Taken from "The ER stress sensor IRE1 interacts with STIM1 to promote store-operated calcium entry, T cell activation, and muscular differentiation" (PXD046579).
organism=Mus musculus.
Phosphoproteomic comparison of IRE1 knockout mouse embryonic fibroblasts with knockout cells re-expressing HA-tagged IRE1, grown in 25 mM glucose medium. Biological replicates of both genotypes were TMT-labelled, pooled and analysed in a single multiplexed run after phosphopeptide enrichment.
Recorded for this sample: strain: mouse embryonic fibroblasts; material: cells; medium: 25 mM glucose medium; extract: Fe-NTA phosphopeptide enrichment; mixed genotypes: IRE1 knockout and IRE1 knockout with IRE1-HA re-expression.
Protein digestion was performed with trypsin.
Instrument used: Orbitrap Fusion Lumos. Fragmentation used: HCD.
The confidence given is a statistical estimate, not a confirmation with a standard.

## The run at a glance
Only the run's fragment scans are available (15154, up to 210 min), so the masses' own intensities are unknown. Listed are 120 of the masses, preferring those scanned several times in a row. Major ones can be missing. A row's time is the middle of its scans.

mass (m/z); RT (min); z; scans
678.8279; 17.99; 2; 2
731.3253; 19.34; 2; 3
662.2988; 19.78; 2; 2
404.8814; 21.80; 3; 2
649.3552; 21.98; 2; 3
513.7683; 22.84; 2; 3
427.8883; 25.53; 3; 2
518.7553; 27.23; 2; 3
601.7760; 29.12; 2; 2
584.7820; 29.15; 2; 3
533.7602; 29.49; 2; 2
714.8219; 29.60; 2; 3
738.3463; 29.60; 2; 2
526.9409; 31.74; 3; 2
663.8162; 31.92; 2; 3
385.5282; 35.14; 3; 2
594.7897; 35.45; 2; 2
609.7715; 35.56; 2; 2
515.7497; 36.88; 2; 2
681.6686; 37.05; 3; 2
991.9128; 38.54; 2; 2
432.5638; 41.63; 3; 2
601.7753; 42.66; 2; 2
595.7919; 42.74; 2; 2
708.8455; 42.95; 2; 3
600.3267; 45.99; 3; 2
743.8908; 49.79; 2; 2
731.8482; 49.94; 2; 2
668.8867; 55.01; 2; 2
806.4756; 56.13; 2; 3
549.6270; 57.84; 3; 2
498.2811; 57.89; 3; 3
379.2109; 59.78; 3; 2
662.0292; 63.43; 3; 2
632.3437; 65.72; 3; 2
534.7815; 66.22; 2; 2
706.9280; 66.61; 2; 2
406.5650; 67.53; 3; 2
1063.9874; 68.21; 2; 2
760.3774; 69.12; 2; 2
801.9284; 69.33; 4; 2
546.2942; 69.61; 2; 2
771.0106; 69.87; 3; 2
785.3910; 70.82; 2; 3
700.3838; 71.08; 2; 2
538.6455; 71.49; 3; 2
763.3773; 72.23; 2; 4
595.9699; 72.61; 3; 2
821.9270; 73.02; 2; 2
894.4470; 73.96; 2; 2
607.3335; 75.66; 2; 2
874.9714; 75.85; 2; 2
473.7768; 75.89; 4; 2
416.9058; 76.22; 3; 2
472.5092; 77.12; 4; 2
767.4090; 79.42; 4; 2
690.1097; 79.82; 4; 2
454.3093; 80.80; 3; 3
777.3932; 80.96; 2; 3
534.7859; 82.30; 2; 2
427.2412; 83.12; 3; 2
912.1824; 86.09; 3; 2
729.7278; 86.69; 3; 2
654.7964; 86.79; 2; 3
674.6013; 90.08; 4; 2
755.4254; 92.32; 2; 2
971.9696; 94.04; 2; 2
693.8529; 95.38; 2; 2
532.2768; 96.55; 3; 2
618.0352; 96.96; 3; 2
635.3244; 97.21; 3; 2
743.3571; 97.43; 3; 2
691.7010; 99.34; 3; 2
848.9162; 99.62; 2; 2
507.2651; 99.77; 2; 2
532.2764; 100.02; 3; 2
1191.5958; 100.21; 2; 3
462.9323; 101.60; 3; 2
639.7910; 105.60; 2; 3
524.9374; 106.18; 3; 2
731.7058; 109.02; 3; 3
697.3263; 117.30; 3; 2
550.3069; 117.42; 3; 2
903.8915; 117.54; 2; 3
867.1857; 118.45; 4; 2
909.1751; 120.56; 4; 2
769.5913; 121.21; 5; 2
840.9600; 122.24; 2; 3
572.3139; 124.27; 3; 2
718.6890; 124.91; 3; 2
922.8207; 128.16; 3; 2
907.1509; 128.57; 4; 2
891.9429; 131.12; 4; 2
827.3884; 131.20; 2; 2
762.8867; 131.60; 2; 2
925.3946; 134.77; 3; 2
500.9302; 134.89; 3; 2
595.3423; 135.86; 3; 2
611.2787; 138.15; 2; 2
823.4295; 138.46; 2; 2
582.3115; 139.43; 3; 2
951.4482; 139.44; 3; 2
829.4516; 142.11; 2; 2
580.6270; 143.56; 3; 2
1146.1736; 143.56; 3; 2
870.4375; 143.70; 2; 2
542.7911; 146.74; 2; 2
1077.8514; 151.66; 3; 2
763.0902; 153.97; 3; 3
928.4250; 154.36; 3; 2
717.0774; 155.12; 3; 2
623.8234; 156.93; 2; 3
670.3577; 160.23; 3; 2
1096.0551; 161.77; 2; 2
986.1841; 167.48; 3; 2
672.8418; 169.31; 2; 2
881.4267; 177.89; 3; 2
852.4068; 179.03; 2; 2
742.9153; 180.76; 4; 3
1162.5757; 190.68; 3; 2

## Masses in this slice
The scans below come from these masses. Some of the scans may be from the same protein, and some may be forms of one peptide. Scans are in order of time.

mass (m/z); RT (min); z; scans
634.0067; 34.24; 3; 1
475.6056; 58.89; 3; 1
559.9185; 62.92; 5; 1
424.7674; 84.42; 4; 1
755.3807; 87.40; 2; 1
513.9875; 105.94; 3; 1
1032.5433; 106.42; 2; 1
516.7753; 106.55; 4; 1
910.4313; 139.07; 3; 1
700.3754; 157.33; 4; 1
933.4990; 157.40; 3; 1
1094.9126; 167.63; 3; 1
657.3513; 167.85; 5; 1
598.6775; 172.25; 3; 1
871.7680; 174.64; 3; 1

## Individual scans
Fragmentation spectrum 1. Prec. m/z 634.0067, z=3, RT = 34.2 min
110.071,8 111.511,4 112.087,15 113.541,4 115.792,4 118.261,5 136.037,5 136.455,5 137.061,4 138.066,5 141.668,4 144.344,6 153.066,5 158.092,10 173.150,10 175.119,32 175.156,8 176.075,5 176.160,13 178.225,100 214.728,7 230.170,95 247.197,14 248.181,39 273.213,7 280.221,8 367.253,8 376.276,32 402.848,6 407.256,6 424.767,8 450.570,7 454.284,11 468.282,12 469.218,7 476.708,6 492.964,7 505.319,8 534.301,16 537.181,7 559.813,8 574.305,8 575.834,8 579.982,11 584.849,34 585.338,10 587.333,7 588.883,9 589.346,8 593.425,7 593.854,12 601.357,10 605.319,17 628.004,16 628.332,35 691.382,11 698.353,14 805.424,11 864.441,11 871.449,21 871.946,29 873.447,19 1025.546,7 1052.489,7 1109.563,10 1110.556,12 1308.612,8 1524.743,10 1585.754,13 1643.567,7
Suggested sequence: [TMT6plex]-K[TMT6plex]SSSSC[Carbamidomethyl]NGEEK[TMT6plex] 0.99
Source protein: Transcriptional regulator ATRX (Atrx, Q61687)
Fragment annotation:
230.170 → cleaved tag
376.276 → y1
424.767 → b4^2
468.282 → b5^2
505.319 → y2
605.319 → b7^2
628.004 → prec-18^3
628.332 → prec-17^3
691.382 → y4
698.353 → b9^2
805.424 → y5
1052.489 → y7
1524.743 → b10

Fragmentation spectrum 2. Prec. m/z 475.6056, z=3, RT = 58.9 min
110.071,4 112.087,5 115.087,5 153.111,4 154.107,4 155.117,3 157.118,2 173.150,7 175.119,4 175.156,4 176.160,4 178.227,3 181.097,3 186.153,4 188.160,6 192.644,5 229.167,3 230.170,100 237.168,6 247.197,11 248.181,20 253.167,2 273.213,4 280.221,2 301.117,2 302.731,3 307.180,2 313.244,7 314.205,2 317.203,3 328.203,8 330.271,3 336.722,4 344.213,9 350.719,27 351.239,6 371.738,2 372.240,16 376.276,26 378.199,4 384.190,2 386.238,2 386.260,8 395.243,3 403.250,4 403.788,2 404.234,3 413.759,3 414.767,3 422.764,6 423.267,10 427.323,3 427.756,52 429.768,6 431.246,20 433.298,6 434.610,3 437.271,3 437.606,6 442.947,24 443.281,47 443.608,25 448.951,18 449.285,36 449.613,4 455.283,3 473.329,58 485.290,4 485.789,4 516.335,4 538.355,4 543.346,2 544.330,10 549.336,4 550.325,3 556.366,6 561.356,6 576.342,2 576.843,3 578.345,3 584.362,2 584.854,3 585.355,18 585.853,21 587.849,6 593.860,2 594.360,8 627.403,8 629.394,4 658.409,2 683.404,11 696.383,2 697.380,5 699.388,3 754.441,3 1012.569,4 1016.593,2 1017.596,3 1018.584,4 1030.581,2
Suggested sequence: [TMT6plex]-NSLRAT[Phospho]PK[TMT6plex] 0.99
Source protein: Transcriptional regulator ATRX (Atrx, Q61687)
Fragment annotation:
112.087 → Imm-R-17
230.170 → cleaved tag
237.168 → y2^2
314.205 → y4-98^2
344.213 → b1
350.719 → b4^2
376.276 → y1
386.238 → b5^2
403.250 → a2
427.756 → b6-98^2
431.246 → b2
442.947 → prec-98^3
473.329 → y2
516.335 → a3
544.330 → b3
556.366 → y3-98
627.403 → y4-98
683.404 → b4-17
754.441 → b5-17

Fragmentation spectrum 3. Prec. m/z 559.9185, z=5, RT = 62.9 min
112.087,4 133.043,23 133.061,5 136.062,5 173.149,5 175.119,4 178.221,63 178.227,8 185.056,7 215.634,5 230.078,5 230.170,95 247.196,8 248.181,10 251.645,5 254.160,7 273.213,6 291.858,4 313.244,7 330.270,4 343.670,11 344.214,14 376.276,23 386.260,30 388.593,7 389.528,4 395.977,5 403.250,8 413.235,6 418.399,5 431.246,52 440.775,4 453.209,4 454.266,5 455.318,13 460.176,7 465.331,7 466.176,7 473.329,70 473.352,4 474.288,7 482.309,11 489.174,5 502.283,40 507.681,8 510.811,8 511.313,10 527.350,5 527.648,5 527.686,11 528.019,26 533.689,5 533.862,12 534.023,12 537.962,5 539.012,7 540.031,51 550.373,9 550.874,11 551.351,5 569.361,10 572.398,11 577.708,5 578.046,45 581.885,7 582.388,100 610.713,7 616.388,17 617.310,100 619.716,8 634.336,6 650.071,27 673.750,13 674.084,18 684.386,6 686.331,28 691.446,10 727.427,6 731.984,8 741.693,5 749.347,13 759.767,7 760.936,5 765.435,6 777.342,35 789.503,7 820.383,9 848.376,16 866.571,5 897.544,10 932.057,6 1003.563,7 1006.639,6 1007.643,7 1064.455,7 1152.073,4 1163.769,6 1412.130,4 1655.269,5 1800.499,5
Suggested sequence: [TMT6plex]-NSADC[Carbamidomethyl]ATDNPK[TMT6plex]PHK[TMT6plex]VPK[TMT6plex] 0.99
Source protein: Transcriptional regulator ATRX (Atrx, Q61687)
Fragment annotation:
133.043 → Imm-C(cam)
230.078 → internal-DN
230.170 → cleaved tag
344.214 → b1
376.276 → y1
388.593 → y6^3
403.250 → a2
413.235 → b2-18
431.246 → b2
455.318 → y2-18
465.331 → y4^2
473.329 → y2
474.288 → a3
502.283 → b3
507.681 → y7^3
533.862 → y5^2
540.031 → y8^3
569.361 → internal-NPK[TMT6plex]
572.398 → y3
578.046 → y9^3
582.388 → y6^2
616.388 → y10^3
617.310 → b4
650.071 → y11^3
673.750 → y12^3
674.084 → y12^3+i
684.386 → internal-DNPK[TMT6plex]
691.446 → internal-PHK[TMT6plex]V
749.347 → a5
765.435 → y14^3
777.342 → b5
820.383 → a6
848.376 → b6
866.571 → y9^2
1064.455 → b8
1163.769 → y6

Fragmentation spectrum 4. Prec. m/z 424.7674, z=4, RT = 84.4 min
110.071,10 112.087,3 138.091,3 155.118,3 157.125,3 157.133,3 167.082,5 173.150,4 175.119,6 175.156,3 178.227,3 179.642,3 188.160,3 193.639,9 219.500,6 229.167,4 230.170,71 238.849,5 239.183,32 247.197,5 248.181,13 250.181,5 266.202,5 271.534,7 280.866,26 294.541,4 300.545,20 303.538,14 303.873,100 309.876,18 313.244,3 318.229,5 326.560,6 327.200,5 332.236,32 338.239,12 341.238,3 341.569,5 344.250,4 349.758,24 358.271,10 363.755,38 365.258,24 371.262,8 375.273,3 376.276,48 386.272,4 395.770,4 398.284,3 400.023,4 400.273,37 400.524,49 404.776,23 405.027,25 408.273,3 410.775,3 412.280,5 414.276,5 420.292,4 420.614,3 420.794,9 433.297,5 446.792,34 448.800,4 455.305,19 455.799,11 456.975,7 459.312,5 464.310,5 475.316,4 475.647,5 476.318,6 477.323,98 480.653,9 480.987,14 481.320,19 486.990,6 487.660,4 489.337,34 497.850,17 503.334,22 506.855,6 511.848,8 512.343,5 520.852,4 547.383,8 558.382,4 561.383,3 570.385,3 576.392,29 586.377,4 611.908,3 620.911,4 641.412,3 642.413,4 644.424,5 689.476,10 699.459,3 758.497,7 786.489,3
Suggested sequence: [TMT6plex]-RK[TMT6plex]PS[Phospho]IVTK[TMT6plex] 0.99
Source protein: Transcriptional regulator ATRX (Atrx, Q61687)
Fragment annotation:
112.087 → Imm-R-17
193.639 → b1^2
230.170 → cleaved tag
280.866 → b3^3
363.755 → b2-17^2
376.276 → y1
386.272 → b1
400.273 → prec-98^4
400.524 → prec-98^4+i
412.280 → b3-17^2
420.794 → b3^2
455.305 → b4-98^2
459.312 → y2-18
477.323 → y2
511.848 → b5-98^2
558.382 → y3-18
561.383 → b6-98^2
576.392 → y3
611.908 → b7-98^2
689.476 → y4
758.497 → y5-98

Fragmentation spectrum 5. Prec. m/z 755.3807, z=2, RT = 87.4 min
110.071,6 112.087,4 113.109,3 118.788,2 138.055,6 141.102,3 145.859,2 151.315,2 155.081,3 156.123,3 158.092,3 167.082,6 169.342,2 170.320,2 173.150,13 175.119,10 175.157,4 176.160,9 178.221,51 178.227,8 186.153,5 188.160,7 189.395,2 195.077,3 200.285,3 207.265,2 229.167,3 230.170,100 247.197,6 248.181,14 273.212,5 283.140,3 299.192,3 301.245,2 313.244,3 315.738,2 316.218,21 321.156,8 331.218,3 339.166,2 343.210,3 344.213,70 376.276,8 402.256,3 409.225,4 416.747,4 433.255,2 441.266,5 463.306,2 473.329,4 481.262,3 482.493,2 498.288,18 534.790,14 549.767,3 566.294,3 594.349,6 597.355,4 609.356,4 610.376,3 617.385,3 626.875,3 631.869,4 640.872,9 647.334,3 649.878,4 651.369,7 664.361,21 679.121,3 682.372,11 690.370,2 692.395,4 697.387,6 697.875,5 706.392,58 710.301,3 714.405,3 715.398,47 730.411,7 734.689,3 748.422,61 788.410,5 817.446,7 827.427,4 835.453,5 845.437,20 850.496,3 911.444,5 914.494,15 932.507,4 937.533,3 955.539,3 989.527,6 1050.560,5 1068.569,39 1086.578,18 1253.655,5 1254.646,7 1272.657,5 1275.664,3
Suggested sequence: [TMT6plex]-NPGPS[Phospho]PGK[TMT6plex]SM 0.95
Source protein: Transcriptional regulator ATRX (Atrx, Q61687)
Fragment annotation:
230.170 → cleaved tag
316.218 → a1
344.213 → b1
409.225 → y6-98^2
441.266 → b2
481.262 → b3-17
498.288 → b3
534.790 → y9-98^2
594.349 → y3
631.869 → b9-98^2
651.369 → y4
664.361 → b5-98
706.392 → prec-98^2
730.411 → y5-18
748.422 → y5
817.446 → y6-98
914.494 → y7-98
1068.569 → y9-98

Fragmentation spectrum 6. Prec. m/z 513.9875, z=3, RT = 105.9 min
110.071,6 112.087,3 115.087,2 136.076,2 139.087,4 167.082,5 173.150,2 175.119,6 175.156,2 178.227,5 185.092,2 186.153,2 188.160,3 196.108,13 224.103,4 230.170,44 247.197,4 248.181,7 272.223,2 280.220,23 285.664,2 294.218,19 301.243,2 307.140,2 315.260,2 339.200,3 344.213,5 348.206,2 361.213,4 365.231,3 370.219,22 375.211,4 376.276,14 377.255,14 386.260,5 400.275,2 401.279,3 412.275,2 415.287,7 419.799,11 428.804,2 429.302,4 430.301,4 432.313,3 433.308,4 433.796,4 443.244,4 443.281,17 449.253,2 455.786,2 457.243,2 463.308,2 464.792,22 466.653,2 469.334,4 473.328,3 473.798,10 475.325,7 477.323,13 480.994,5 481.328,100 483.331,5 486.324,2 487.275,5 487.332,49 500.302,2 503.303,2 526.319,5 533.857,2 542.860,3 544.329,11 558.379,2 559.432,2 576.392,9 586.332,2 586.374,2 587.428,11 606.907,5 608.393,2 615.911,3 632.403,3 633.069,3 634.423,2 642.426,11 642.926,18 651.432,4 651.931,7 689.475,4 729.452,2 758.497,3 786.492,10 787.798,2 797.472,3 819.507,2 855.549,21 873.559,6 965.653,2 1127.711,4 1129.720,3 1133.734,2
Against scan 4, the neutral mass is about 156.10 Da lighter. Shared peaks include that scan's y1, y2, y3 and y4.
Suggested sequence: [TMT6plex]-K[TMT6plex]PS[Phospho]IVTK[TMT6plex] 0.99
Source protein: Transcriptional regulator ATRX (Atrx, Q61687)
Fragment annotation:
230.170 → cleaved tag
294.218 → b1^2
376.276 → y1
377.255 → b3-98^2
433.796 → b4-98^2
477.323 → y2
481.328 → prec-98^3
483.331 → b5-98^2
533.857 → b6-98^2
558.379 → y3-18
559.432 → a1
576.392 → y3
587.428 → b1
689.475 → y4
758.497 → y5-98
855.549 → y6-98
965.653 → b5-98

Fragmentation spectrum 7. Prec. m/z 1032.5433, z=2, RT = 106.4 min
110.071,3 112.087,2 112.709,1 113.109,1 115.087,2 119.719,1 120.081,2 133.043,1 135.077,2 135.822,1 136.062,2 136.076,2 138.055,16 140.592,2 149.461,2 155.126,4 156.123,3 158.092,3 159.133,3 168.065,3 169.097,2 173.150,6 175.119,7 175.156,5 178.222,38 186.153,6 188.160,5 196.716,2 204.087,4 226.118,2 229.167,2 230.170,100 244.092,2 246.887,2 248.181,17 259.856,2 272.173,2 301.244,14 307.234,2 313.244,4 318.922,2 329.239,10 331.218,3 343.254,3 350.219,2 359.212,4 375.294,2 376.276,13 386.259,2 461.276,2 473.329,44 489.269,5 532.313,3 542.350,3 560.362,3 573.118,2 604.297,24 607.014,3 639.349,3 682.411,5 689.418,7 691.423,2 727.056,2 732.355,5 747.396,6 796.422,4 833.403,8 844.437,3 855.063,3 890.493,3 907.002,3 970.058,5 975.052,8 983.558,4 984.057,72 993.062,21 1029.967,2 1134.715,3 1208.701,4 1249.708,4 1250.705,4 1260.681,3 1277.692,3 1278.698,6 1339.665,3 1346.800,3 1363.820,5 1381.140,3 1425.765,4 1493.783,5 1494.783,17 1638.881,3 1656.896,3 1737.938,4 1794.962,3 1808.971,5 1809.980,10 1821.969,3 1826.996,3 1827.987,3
Suggested sequence: [TMT6plex]-VC[Carbamidomethyl]DQTSK[TMT6plex]FS[Phospho]PK[TMT6plex] 0.99
Source protein: Transcriptional regulator ATRX (Atrx, Q61687)
Fragment annotation:
120.081 → Imm-F
133.043 → Imm-C(cam)
230.170 → cleaved tag
301.244 → a1
329.239 → b1
376.276 → y1
461.276 → a2
473.329 → y2
489.269 → b2
542.350 → y3-98
604.297 → b3
639.349 → b7^2
689.418 → y4-98
732.355 → b4
747.396 → b9-98^2
833.403 → b5
983.558 → prec-98^2
1277.692 → b7
1493.783 → b9-98

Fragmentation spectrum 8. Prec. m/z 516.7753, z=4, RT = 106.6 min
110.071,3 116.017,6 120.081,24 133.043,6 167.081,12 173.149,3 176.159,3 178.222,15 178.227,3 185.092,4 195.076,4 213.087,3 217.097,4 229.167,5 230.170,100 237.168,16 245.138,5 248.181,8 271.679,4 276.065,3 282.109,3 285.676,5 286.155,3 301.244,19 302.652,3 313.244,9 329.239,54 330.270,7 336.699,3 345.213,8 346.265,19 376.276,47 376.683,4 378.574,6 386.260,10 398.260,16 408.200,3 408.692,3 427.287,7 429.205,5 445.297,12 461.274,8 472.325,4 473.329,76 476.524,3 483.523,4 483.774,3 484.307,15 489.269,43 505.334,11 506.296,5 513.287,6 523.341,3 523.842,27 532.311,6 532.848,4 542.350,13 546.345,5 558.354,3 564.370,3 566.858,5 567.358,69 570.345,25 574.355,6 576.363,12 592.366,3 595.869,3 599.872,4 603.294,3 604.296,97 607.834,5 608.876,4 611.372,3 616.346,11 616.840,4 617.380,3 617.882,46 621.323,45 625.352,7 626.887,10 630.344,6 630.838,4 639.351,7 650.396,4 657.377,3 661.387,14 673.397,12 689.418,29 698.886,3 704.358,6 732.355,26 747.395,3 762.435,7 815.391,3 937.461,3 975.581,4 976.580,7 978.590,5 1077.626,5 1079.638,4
The same neutral mass as scan 7, in a different charge state and at about the same time. Shared peaks include that scan's b1, b2, b3, b4, b7^2, y1 and y2.
Suggested sequence: [TMT6plex]-VC[Carbamidomethyl]DQTSK[TMT6plex]FS[Phospho]PK[TMT6plex] 0.99
Source protein: Transcriptional regulator ATRX (Atrx, Q61687)
Fragment annotation:
120.081 → Imm-F
133.043 → Imm-C(cam)
230.170 → cleaved tag
237.168 → y2^2
271.679 → y3-98^2
276.065 → internal-C[Carbamidomethyl]D
301.244 → a1
329.239 → b1
345.213 → y4-98^2
376.276 → y1
427.287 → internal-SK[TMT6plex]-18
445.297 → internal-SK[TMT6plex]
461.274 → a2
473.329 → y2
489.269 → b2
505.334 → internal-K[TMT6plex]F
523.842 → y5-98^2
542.350 → y3-98
546.345 → internal-TSK[TMT6plex]
567.358 → y6-98^2
574.355 → internal-SK[TMT6plex]F-18
592.366 → internal-SK[TMT6plex]F
604.296 → b3
607.834 → y6-17^2
616.346 → y6^2
617.882 → y7-98^2
630.344 → b7-18^2
630.838 → b7-17^2
639.351 → b7^2
689.418 → y4-98
704.358 → a4
732.355 → b4
747.395 → b9-98^2
815.391 → b5-18

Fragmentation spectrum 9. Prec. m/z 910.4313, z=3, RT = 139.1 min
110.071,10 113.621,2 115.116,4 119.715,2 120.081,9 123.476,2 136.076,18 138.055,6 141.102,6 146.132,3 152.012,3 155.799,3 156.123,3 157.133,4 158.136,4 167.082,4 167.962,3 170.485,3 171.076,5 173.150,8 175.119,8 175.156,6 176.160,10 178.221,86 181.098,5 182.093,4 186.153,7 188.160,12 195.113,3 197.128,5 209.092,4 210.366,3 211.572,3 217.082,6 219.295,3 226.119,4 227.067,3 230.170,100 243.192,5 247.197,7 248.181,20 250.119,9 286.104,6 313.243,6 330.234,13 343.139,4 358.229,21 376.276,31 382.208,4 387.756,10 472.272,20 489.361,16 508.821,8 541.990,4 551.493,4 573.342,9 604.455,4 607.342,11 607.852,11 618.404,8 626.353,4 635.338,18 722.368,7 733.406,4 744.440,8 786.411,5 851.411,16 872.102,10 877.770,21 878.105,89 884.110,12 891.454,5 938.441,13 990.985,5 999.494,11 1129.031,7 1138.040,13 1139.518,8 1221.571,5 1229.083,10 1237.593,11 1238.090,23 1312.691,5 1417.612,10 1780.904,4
Suggested sequence: [TMT6plex]-QNYSESSNYDS[Phospho]ELEREIK[TMT6plex] 0.99
Source protein: Transcriptional regulator ATRX (Atrx, Q61687)
Fragment annotation:
136.076 → Imm-Y
230.170 → cleaved tag
330.234 → a1
358.229 → b1
376.276 → y1
387.756 → y4^2
472.272 → b2
489.361 → y2
508.821 → y6^2
573.342 → y7^2
607.342 → a3
607.852 → y8-98^2
618.404 → y3
635.338 → b3
722.368 → b4
851.411 → b5
877.770 → prec-98^3
938.441 → b6
1139.518 → b8
1417.612 → b10
1780.904 → y13-98

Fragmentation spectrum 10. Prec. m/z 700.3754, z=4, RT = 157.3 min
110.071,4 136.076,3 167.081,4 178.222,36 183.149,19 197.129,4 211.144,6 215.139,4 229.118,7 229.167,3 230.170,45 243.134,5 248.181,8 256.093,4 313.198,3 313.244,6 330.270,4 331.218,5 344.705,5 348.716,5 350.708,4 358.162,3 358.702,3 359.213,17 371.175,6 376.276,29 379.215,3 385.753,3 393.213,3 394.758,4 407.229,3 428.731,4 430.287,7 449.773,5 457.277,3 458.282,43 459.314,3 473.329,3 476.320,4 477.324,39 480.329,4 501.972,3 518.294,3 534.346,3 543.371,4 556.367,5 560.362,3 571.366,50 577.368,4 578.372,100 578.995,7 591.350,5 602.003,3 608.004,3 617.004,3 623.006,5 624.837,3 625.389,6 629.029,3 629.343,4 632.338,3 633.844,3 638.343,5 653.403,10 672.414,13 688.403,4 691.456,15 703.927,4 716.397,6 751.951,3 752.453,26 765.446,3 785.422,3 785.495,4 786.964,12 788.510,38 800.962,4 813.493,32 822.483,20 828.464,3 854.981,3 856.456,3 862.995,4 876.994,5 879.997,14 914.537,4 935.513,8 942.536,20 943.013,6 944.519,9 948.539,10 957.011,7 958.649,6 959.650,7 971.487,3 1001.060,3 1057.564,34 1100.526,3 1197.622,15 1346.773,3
Suggested sequence: [TMT6plex]-EVIEIEDAS[Phospho]PTK[TMT6plex]C[Carbamidomethyl]PITTK[TMT6plex] 0.99
Source protein: Transcriptional regulator ATRX (Atrx, Q61687)
Fragment annotation:
183.149 → internal-PI-28
197.129 → internal-IT-18
211.144 → internal-PI
215.139 → internal-IT
230.170 → cleaved tag
243.134 → internal-IE
331.218 → a1
358.162 → internal-IED
359.213 → b1
371.175 → internal-C[Carbamidomethyl]PI
376.276 → y1
385.753 → y5-18^2
394.758 → y5^2
430.287 → a2
458.282 → b2
459.314 → y2-18
477.324 → y2
501.972 → y9^3
518.294 → internal-K[TMT6plex]C[Carbamidomethyl]
543.371 → a3
556.367 → internal-PTK[TMT6plex]
560.362 → y3-18
571.366 → b3
578.372 → y3
653.403 → y7^2
691.456 → y4
703.927 → y8^2
716.397 → internal-PTK[TMT6plex]C[Carbamidomethyl]
752.453 → y9^2
785.495 → a5
786.964 → y10-98^2
788.510 → y5
813.493 → b5
822.483 → y11-98^2
876.994 → b12-98^2
879.997 → y12-98^2
914.537 → a6
942.536 → b6
944.519 → y13-98^2
948.539 → y6
957.011 → b13-98^2
1001.060 → y14-98^2
1057.564 → b7
1197.622 → b9-98

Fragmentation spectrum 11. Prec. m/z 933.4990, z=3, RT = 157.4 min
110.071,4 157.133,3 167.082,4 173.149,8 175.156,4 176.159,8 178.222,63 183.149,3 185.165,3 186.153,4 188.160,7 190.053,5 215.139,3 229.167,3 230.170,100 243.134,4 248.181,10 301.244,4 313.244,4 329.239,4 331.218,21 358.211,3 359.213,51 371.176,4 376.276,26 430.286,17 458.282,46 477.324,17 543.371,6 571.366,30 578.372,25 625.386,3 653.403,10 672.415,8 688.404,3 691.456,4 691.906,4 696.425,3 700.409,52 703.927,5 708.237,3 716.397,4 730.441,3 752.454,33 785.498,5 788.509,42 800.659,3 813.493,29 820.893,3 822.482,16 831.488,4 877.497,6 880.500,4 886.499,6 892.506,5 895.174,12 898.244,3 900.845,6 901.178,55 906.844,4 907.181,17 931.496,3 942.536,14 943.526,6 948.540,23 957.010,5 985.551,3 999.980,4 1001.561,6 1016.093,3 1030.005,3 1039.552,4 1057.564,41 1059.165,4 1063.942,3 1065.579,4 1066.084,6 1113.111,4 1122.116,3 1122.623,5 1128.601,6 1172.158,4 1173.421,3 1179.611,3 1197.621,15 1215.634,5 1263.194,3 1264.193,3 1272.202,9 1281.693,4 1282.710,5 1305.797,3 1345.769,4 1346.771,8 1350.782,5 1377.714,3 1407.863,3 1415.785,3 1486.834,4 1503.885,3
The same neutral mass as scan 10, in a different charge state and at about the same time. The peaks in common include that scan's y2, y3, y4, y5, y6, y7^2, y8^2 and y9^2.
Suggested sequence: [TMT6plex]-EVIEIEDAS[Phospho]PTK[TMT6plex]C[Carbamidomethyl]PITTK[TMT6plex] 0.99
Source protein: Transcriptional regulator ATRX (Atrx, Q61687)
Fragment annotation:
215.139 → internal-IT
230.170 → cleaved tag
243.134 → internal-IE
331.218 → a1
359.213 → b1
371.176 → internal-C[Carbamidomethyl]PI
376.276 → y1
430.286 → a2
458.282 → b2
477.324 → y2
543.371 → a3
571.366 → b3
578.372 → y3
653.403 → y7^2
672.415 → a4
691.456 → y4
700.409 → b4
703.927 → y8^2
716.397 → internal-PTK[TMT6plex]C[Carbamidomethyl]
752.454 → y9^2
785.498 → a5
788.509 → y5
813.493 → b5
822.482 → y11-98^2
900.845 → prec-98^3
942.536 → b6
948.540 → y6
957.010 → b13-98^2
1039.552 → b7-18
1057.564 → b7
1065.579 → y15-98^2
1066.084 → y15-98^2+i
1122.116 → y16-98^2
1122.623 → y16-98^2+i
1128.601 → b8
1197.621 → b9-98
1305.797 → y7

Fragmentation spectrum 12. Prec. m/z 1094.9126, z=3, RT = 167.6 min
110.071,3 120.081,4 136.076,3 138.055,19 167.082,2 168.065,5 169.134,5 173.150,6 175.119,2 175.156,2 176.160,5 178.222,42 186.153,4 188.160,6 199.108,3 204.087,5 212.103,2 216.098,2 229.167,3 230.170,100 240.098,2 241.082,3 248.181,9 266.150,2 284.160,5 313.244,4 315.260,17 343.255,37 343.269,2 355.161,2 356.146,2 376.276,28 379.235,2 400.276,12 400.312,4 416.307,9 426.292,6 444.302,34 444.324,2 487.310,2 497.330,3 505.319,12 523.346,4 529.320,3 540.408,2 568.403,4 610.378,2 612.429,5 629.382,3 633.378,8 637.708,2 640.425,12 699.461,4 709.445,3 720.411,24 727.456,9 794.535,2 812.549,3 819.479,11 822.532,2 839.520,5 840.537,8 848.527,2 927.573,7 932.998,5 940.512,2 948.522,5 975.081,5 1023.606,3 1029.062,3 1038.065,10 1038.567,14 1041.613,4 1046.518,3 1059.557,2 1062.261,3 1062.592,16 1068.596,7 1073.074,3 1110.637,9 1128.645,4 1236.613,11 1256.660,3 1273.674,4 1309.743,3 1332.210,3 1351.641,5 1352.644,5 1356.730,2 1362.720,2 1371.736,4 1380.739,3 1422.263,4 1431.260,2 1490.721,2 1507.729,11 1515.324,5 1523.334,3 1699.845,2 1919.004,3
Suggested sequence: [TMT6plex]-LTPVSLSNS[Phospho]PIK[TMT6plex]GVDC[Carbamidomethyl]QEVSQEK[TMT6plex] 0.99
Source protein: Transcriptional regulator ATRX (Atrx, Q61687)
Fragment annotation:
199.108 → internal-TP
216.098 → internal-SQ
230.170 → cleaved tag
266.150 → internal-PVS-18
284.160 → internal-PVS
315.260 → a1
343.255 → b1
376.276 → y1
416.307 → a2
426.292 → b2-18
444.302 → b2
487.310 → y2-18
505.319 → y2
523.346 → b3-18
568.403 → internal-PIK[TMT6plex]
612.429 → a4
629.382 → internal-K[TMT6plex]GVD
633.378 → y3
640.425 → b4
699.461 → a5
709.445 → b5-18
720.411 → y4
727.456 → b5
812.549 → a6
819.479 → y5
822.532 → b6-18
839.520 → b12-98^2
840.537 → b6
927.573 → b7
932.998 → y12^2
948.522 → y6
975.081 → b15-98^2
1023.606 → b8-18
1029.062 → y14-18^2
1038.065 → y14^2
1038.567 → y14^2+i
1041.613 → b8
1059.557 → y7-17
1062.261 → prec-98^3
1110.637 → b9-98
1236.613 → y8
1351.641 → y9
1352.644 → y9+i
1507.729 → y11

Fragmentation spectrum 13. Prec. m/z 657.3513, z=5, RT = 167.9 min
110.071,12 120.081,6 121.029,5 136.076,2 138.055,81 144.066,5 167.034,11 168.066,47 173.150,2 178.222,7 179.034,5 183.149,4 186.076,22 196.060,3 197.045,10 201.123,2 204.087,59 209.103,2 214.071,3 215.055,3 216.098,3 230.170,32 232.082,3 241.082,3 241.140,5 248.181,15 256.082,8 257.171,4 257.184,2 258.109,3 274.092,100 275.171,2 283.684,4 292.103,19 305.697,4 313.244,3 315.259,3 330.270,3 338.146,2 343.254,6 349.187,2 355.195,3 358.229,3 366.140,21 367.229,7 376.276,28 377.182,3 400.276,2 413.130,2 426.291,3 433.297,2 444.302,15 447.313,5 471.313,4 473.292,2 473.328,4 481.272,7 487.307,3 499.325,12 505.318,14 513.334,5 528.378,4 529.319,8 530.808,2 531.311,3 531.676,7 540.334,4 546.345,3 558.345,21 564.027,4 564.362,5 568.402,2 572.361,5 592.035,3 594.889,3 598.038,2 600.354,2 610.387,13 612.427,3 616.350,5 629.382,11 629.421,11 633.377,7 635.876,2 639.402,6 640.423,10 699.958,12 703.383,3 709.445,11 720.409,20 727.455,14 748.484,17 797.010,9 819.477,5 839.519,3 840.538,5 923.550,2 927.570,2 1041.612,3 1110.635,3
The same neutral mass as scan 12, in a different charge state and at about the same time. The peaks in common include scan 12's b6, b7, b8, y1, y2, y3, y4 and y5.
Suggested sequence: [TMT6plex]-LTPVSLSNS[Phospho]PIK[TMT6plex]GVDC[Carbamidomethyl]QEVSQEK[TMT6plex] 0.99
Source protein: Transcriptional regulator ATRX (Atrx, Q61687)
Fragment annotation:
230.170 → cleaved tag
315.259 → a1
343.254 → b1
376.276 → y1
426.291 → b2-18
444.302 → b2
487.307 → y2-18
505.318 → y2
612.427 → a4
616.350 → y3-17
633.377 → y3
640.423 → b4
703.383 → y4-17
709.445 → b5-18
720.409 → y4
727.455 → b5
819.477 → y5
839.519 → b12-98^2
840.538 → b6
927.570 → b7
1041.612 → b8
1110.635 → b9-98

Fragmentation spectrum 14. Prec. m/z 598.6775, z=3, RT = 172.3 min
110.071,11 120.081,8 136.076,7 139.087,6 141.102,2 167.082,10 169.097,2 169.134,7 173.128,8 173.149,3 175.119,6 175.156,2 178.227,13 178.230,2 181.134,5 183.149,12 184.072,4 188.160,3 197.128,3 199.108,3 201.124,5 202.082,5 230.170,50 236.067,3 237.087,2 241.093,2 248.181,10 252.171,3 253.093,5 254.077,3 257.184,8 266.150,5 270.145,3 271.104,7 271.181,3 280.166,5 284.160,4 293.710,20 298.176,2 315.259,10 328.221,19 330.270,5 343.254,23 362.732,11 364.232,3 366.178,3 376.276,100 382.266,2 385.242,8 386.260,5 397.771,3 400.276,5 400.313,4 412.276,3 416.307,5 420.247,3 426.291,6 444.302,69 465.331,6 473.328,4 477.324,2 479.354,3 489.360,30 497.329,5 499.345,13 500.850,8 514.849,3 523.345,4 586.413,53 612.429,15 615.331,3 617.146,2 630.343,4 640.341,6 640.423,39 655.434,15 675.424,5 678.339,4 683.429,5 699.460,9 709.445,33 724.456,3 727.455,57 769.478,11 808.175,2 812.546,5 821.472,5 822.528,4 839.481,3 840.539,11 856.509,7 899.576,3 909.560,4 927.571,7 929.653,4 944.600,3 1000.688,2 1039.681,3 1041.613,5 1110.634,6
Relative to scan 12, the neutral mass is about 1488.71 Da lighter. The peaks in common include scan 12's b1, b2, b4, b5, b6, b7, b8 and y1. Moved by the same mass, divided by the ion's charge: scan 12's y14^2 to 293.710 (y3^2 here).
Suggested sequence: [TMT6plex]-LTPVSLSNS[Phospho]PIK[TMT6plex] 0.99
Source protein: Transcriptional regulator ATRX (Atrx, Q61687)
Fragment annotation:
169.134 → internal-PV-28
173.128 → internal-SL-28
184.072 → internal-SN-18
197.128 → internal-PV
199.108 → internal-TP
201.124 → internal-SL
202.082 → internal-SN
230.170 → cleaved tag
266.150 → internal-PVS-18
280.166 → internal-TPV-18
284.160 → internal-PVS
293.710 → y3^2
298.176 → internal-TPV
315.259 → a1
328.221 → y4-98^2
343.254 → b1
376.276 → y1
385.242 → y5-98^2
416.307 → a2
426.291 → b2-18
444.302 → b2
489.360 → y2
523.345 → b3-18
586.413 → y3
612.429 → a4
640.423 → b4
655.434 → y4-98
699.460 → a5
709.445 → b5-18
727.455 → b5
769.478 → y5-98
812.546 → a6
822.528 → b6-18
840.539 → b6
856.509 → y6-98
899.576 → a7
909.560 → b7-18
927.571 → b7
1041.613 → b8
1110.634 → b9-98

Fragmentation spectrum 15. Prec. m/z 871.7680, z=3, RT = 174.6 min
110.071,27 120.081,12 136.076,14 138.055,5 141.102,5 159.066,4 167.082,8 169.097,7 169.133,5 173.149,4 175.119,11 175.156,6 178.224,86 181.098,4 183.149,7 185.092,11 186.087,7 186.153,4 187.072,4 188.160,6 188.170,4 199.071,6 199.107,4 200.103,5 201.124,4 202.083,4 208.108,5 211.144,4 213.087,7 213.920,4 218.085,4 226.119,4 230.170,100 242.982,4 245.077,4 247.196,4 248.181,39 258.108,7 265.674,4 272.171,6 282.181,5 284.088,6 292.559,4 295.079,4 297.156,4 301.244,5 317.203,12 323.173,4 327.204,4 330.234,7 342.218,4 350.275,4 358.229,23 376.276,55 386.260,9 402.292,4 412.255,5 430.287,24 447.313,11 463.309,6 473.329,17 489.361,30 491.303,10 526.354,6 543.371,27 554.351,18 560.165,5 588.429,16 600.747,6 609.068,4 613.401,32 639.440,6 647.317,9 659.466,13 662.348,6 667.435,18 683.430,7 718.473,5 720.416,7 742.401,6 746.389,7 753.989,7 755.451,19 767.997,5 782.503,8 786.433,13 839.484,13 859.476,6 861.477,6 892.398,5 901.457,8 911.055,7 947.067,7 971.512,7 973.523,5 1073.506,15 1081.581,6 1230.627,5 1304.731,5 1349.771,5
Suggested sequence: [TMT6plex]-QPVIGDQNS[Phospho]DSDEM[Oxidation]LAVLK[TMT6plex] 0.50; alternatively [TMT6plex]-QPVIGDQNSDS[Phospho]DEM[Oxidation]LAVLK[TMT6plex] 0.45
The site of the modification is ambiguous.
Source protein: Transcriptional regulator ATRX (Atrx, Q61687)
Fragment annotation for the leading candidate:
230.170 → cleaved tag
330.234 → y4^2
358.229 → b1
376.276 → y1
489.361 → y2
526.354 → a3
554.351 → b3
588.429 → y3
639.440 → a4
659.466 → y4
667.435 → b4
839.484 → b6
1081.581 → b8

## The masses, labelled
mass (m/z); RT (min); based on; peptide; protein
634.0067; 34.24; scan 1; [TMT6plex]-K[TMT6plex]SSSSC[Carbamidomethyl]NGEEK[TMT6plex]; Atrx
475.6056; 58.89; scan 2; [TMT6plex]-NSLRAT[Phospho]PK[TMT6plex]; Atrx
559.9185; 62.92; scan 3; [TMT6plex]-NSADC[Carbamidomethyl]ATDNPK[TMT6plex]PHK[TMT6plex]VPK[TMT6plex]; Atrx
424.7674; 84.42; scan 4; [TMT6plex]-RK[TMT6plex]PS[Phospho]IVTK[TMT6plex]; Atrx
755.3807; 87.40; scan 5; [TMT6plex]-NPGPS[Phospho]PGK[TMT6plex]SM; Atrx
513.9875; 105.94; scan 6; [TMT6plex]-K[TMT6plex]PS[Phospho]IVTK[TMT6plex]; Atrx
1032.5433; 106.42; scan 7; [TMT6plex]-VC[Carbamidomethyl]DQTSK[TMT6plex]FS[Phospho]PK[TMT6plex]; Atrx
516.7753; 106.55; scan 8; [TMT6plex]-VC[Carbamidomethyl]DQTSK[TMT6plex]FS[Phospho]PK[TMT6plex]; Atrx
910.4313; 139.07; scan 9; [TMT6plex]-QNYSESSNYDS[Phospho]ELEREIK[TMT6plex]; Atrx
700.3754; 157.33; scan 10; [TMT6plex]-EVIEIEDAS[Phospho]PTK[TMT6plex]C[Carbamidomethyl]PITTK[TMT6plex]; Atrx
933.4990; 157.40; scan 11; [TMT6plex]-EVIEIEDAS[Phospho]PTK[TMT6plex]C[Carbamidomethyl]PITTK[TMT6plex]; Atrx
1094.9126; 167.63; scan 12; [TMT6plex]-LTPVSLSNS[Phospho]PIK[TMT6plex]GVDC[Carbamidomethyl]QEVSQEK[TMT6plex]; Atrx
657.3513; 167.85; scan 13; [TMT6plex]-LTPVSLSNS[Phospho]PIK[TMT6plex]GVDC[Carbamidomethyl]QEVSQEK[TMT6plex]; Atrx
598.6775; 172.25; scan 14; [TMT6plex]-LTPVSLSNS[Phospho]PIK[TMT6plex]; Atrx
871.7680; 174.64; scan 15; [TMT6plex]-QPVIGDQNS[Phospho]DSDEM[Oxidation]LAVLK[TMT6plex] (site uncertain); Atrx

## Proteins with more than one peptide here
- Scans 1, 2, 3, 4, 5, 6, 7, 8, 9, 10, 11, 12, 13, 14 and 15: 12 peptides of Transcriptional regulator ATRX (Atrx, Q61687). These scans cover residues 81-88, 307-328, 582-604, 690-706, 709-727, 791-808, 1167-1174, 1504-1521 and 2467-2476 of its 2476 residues.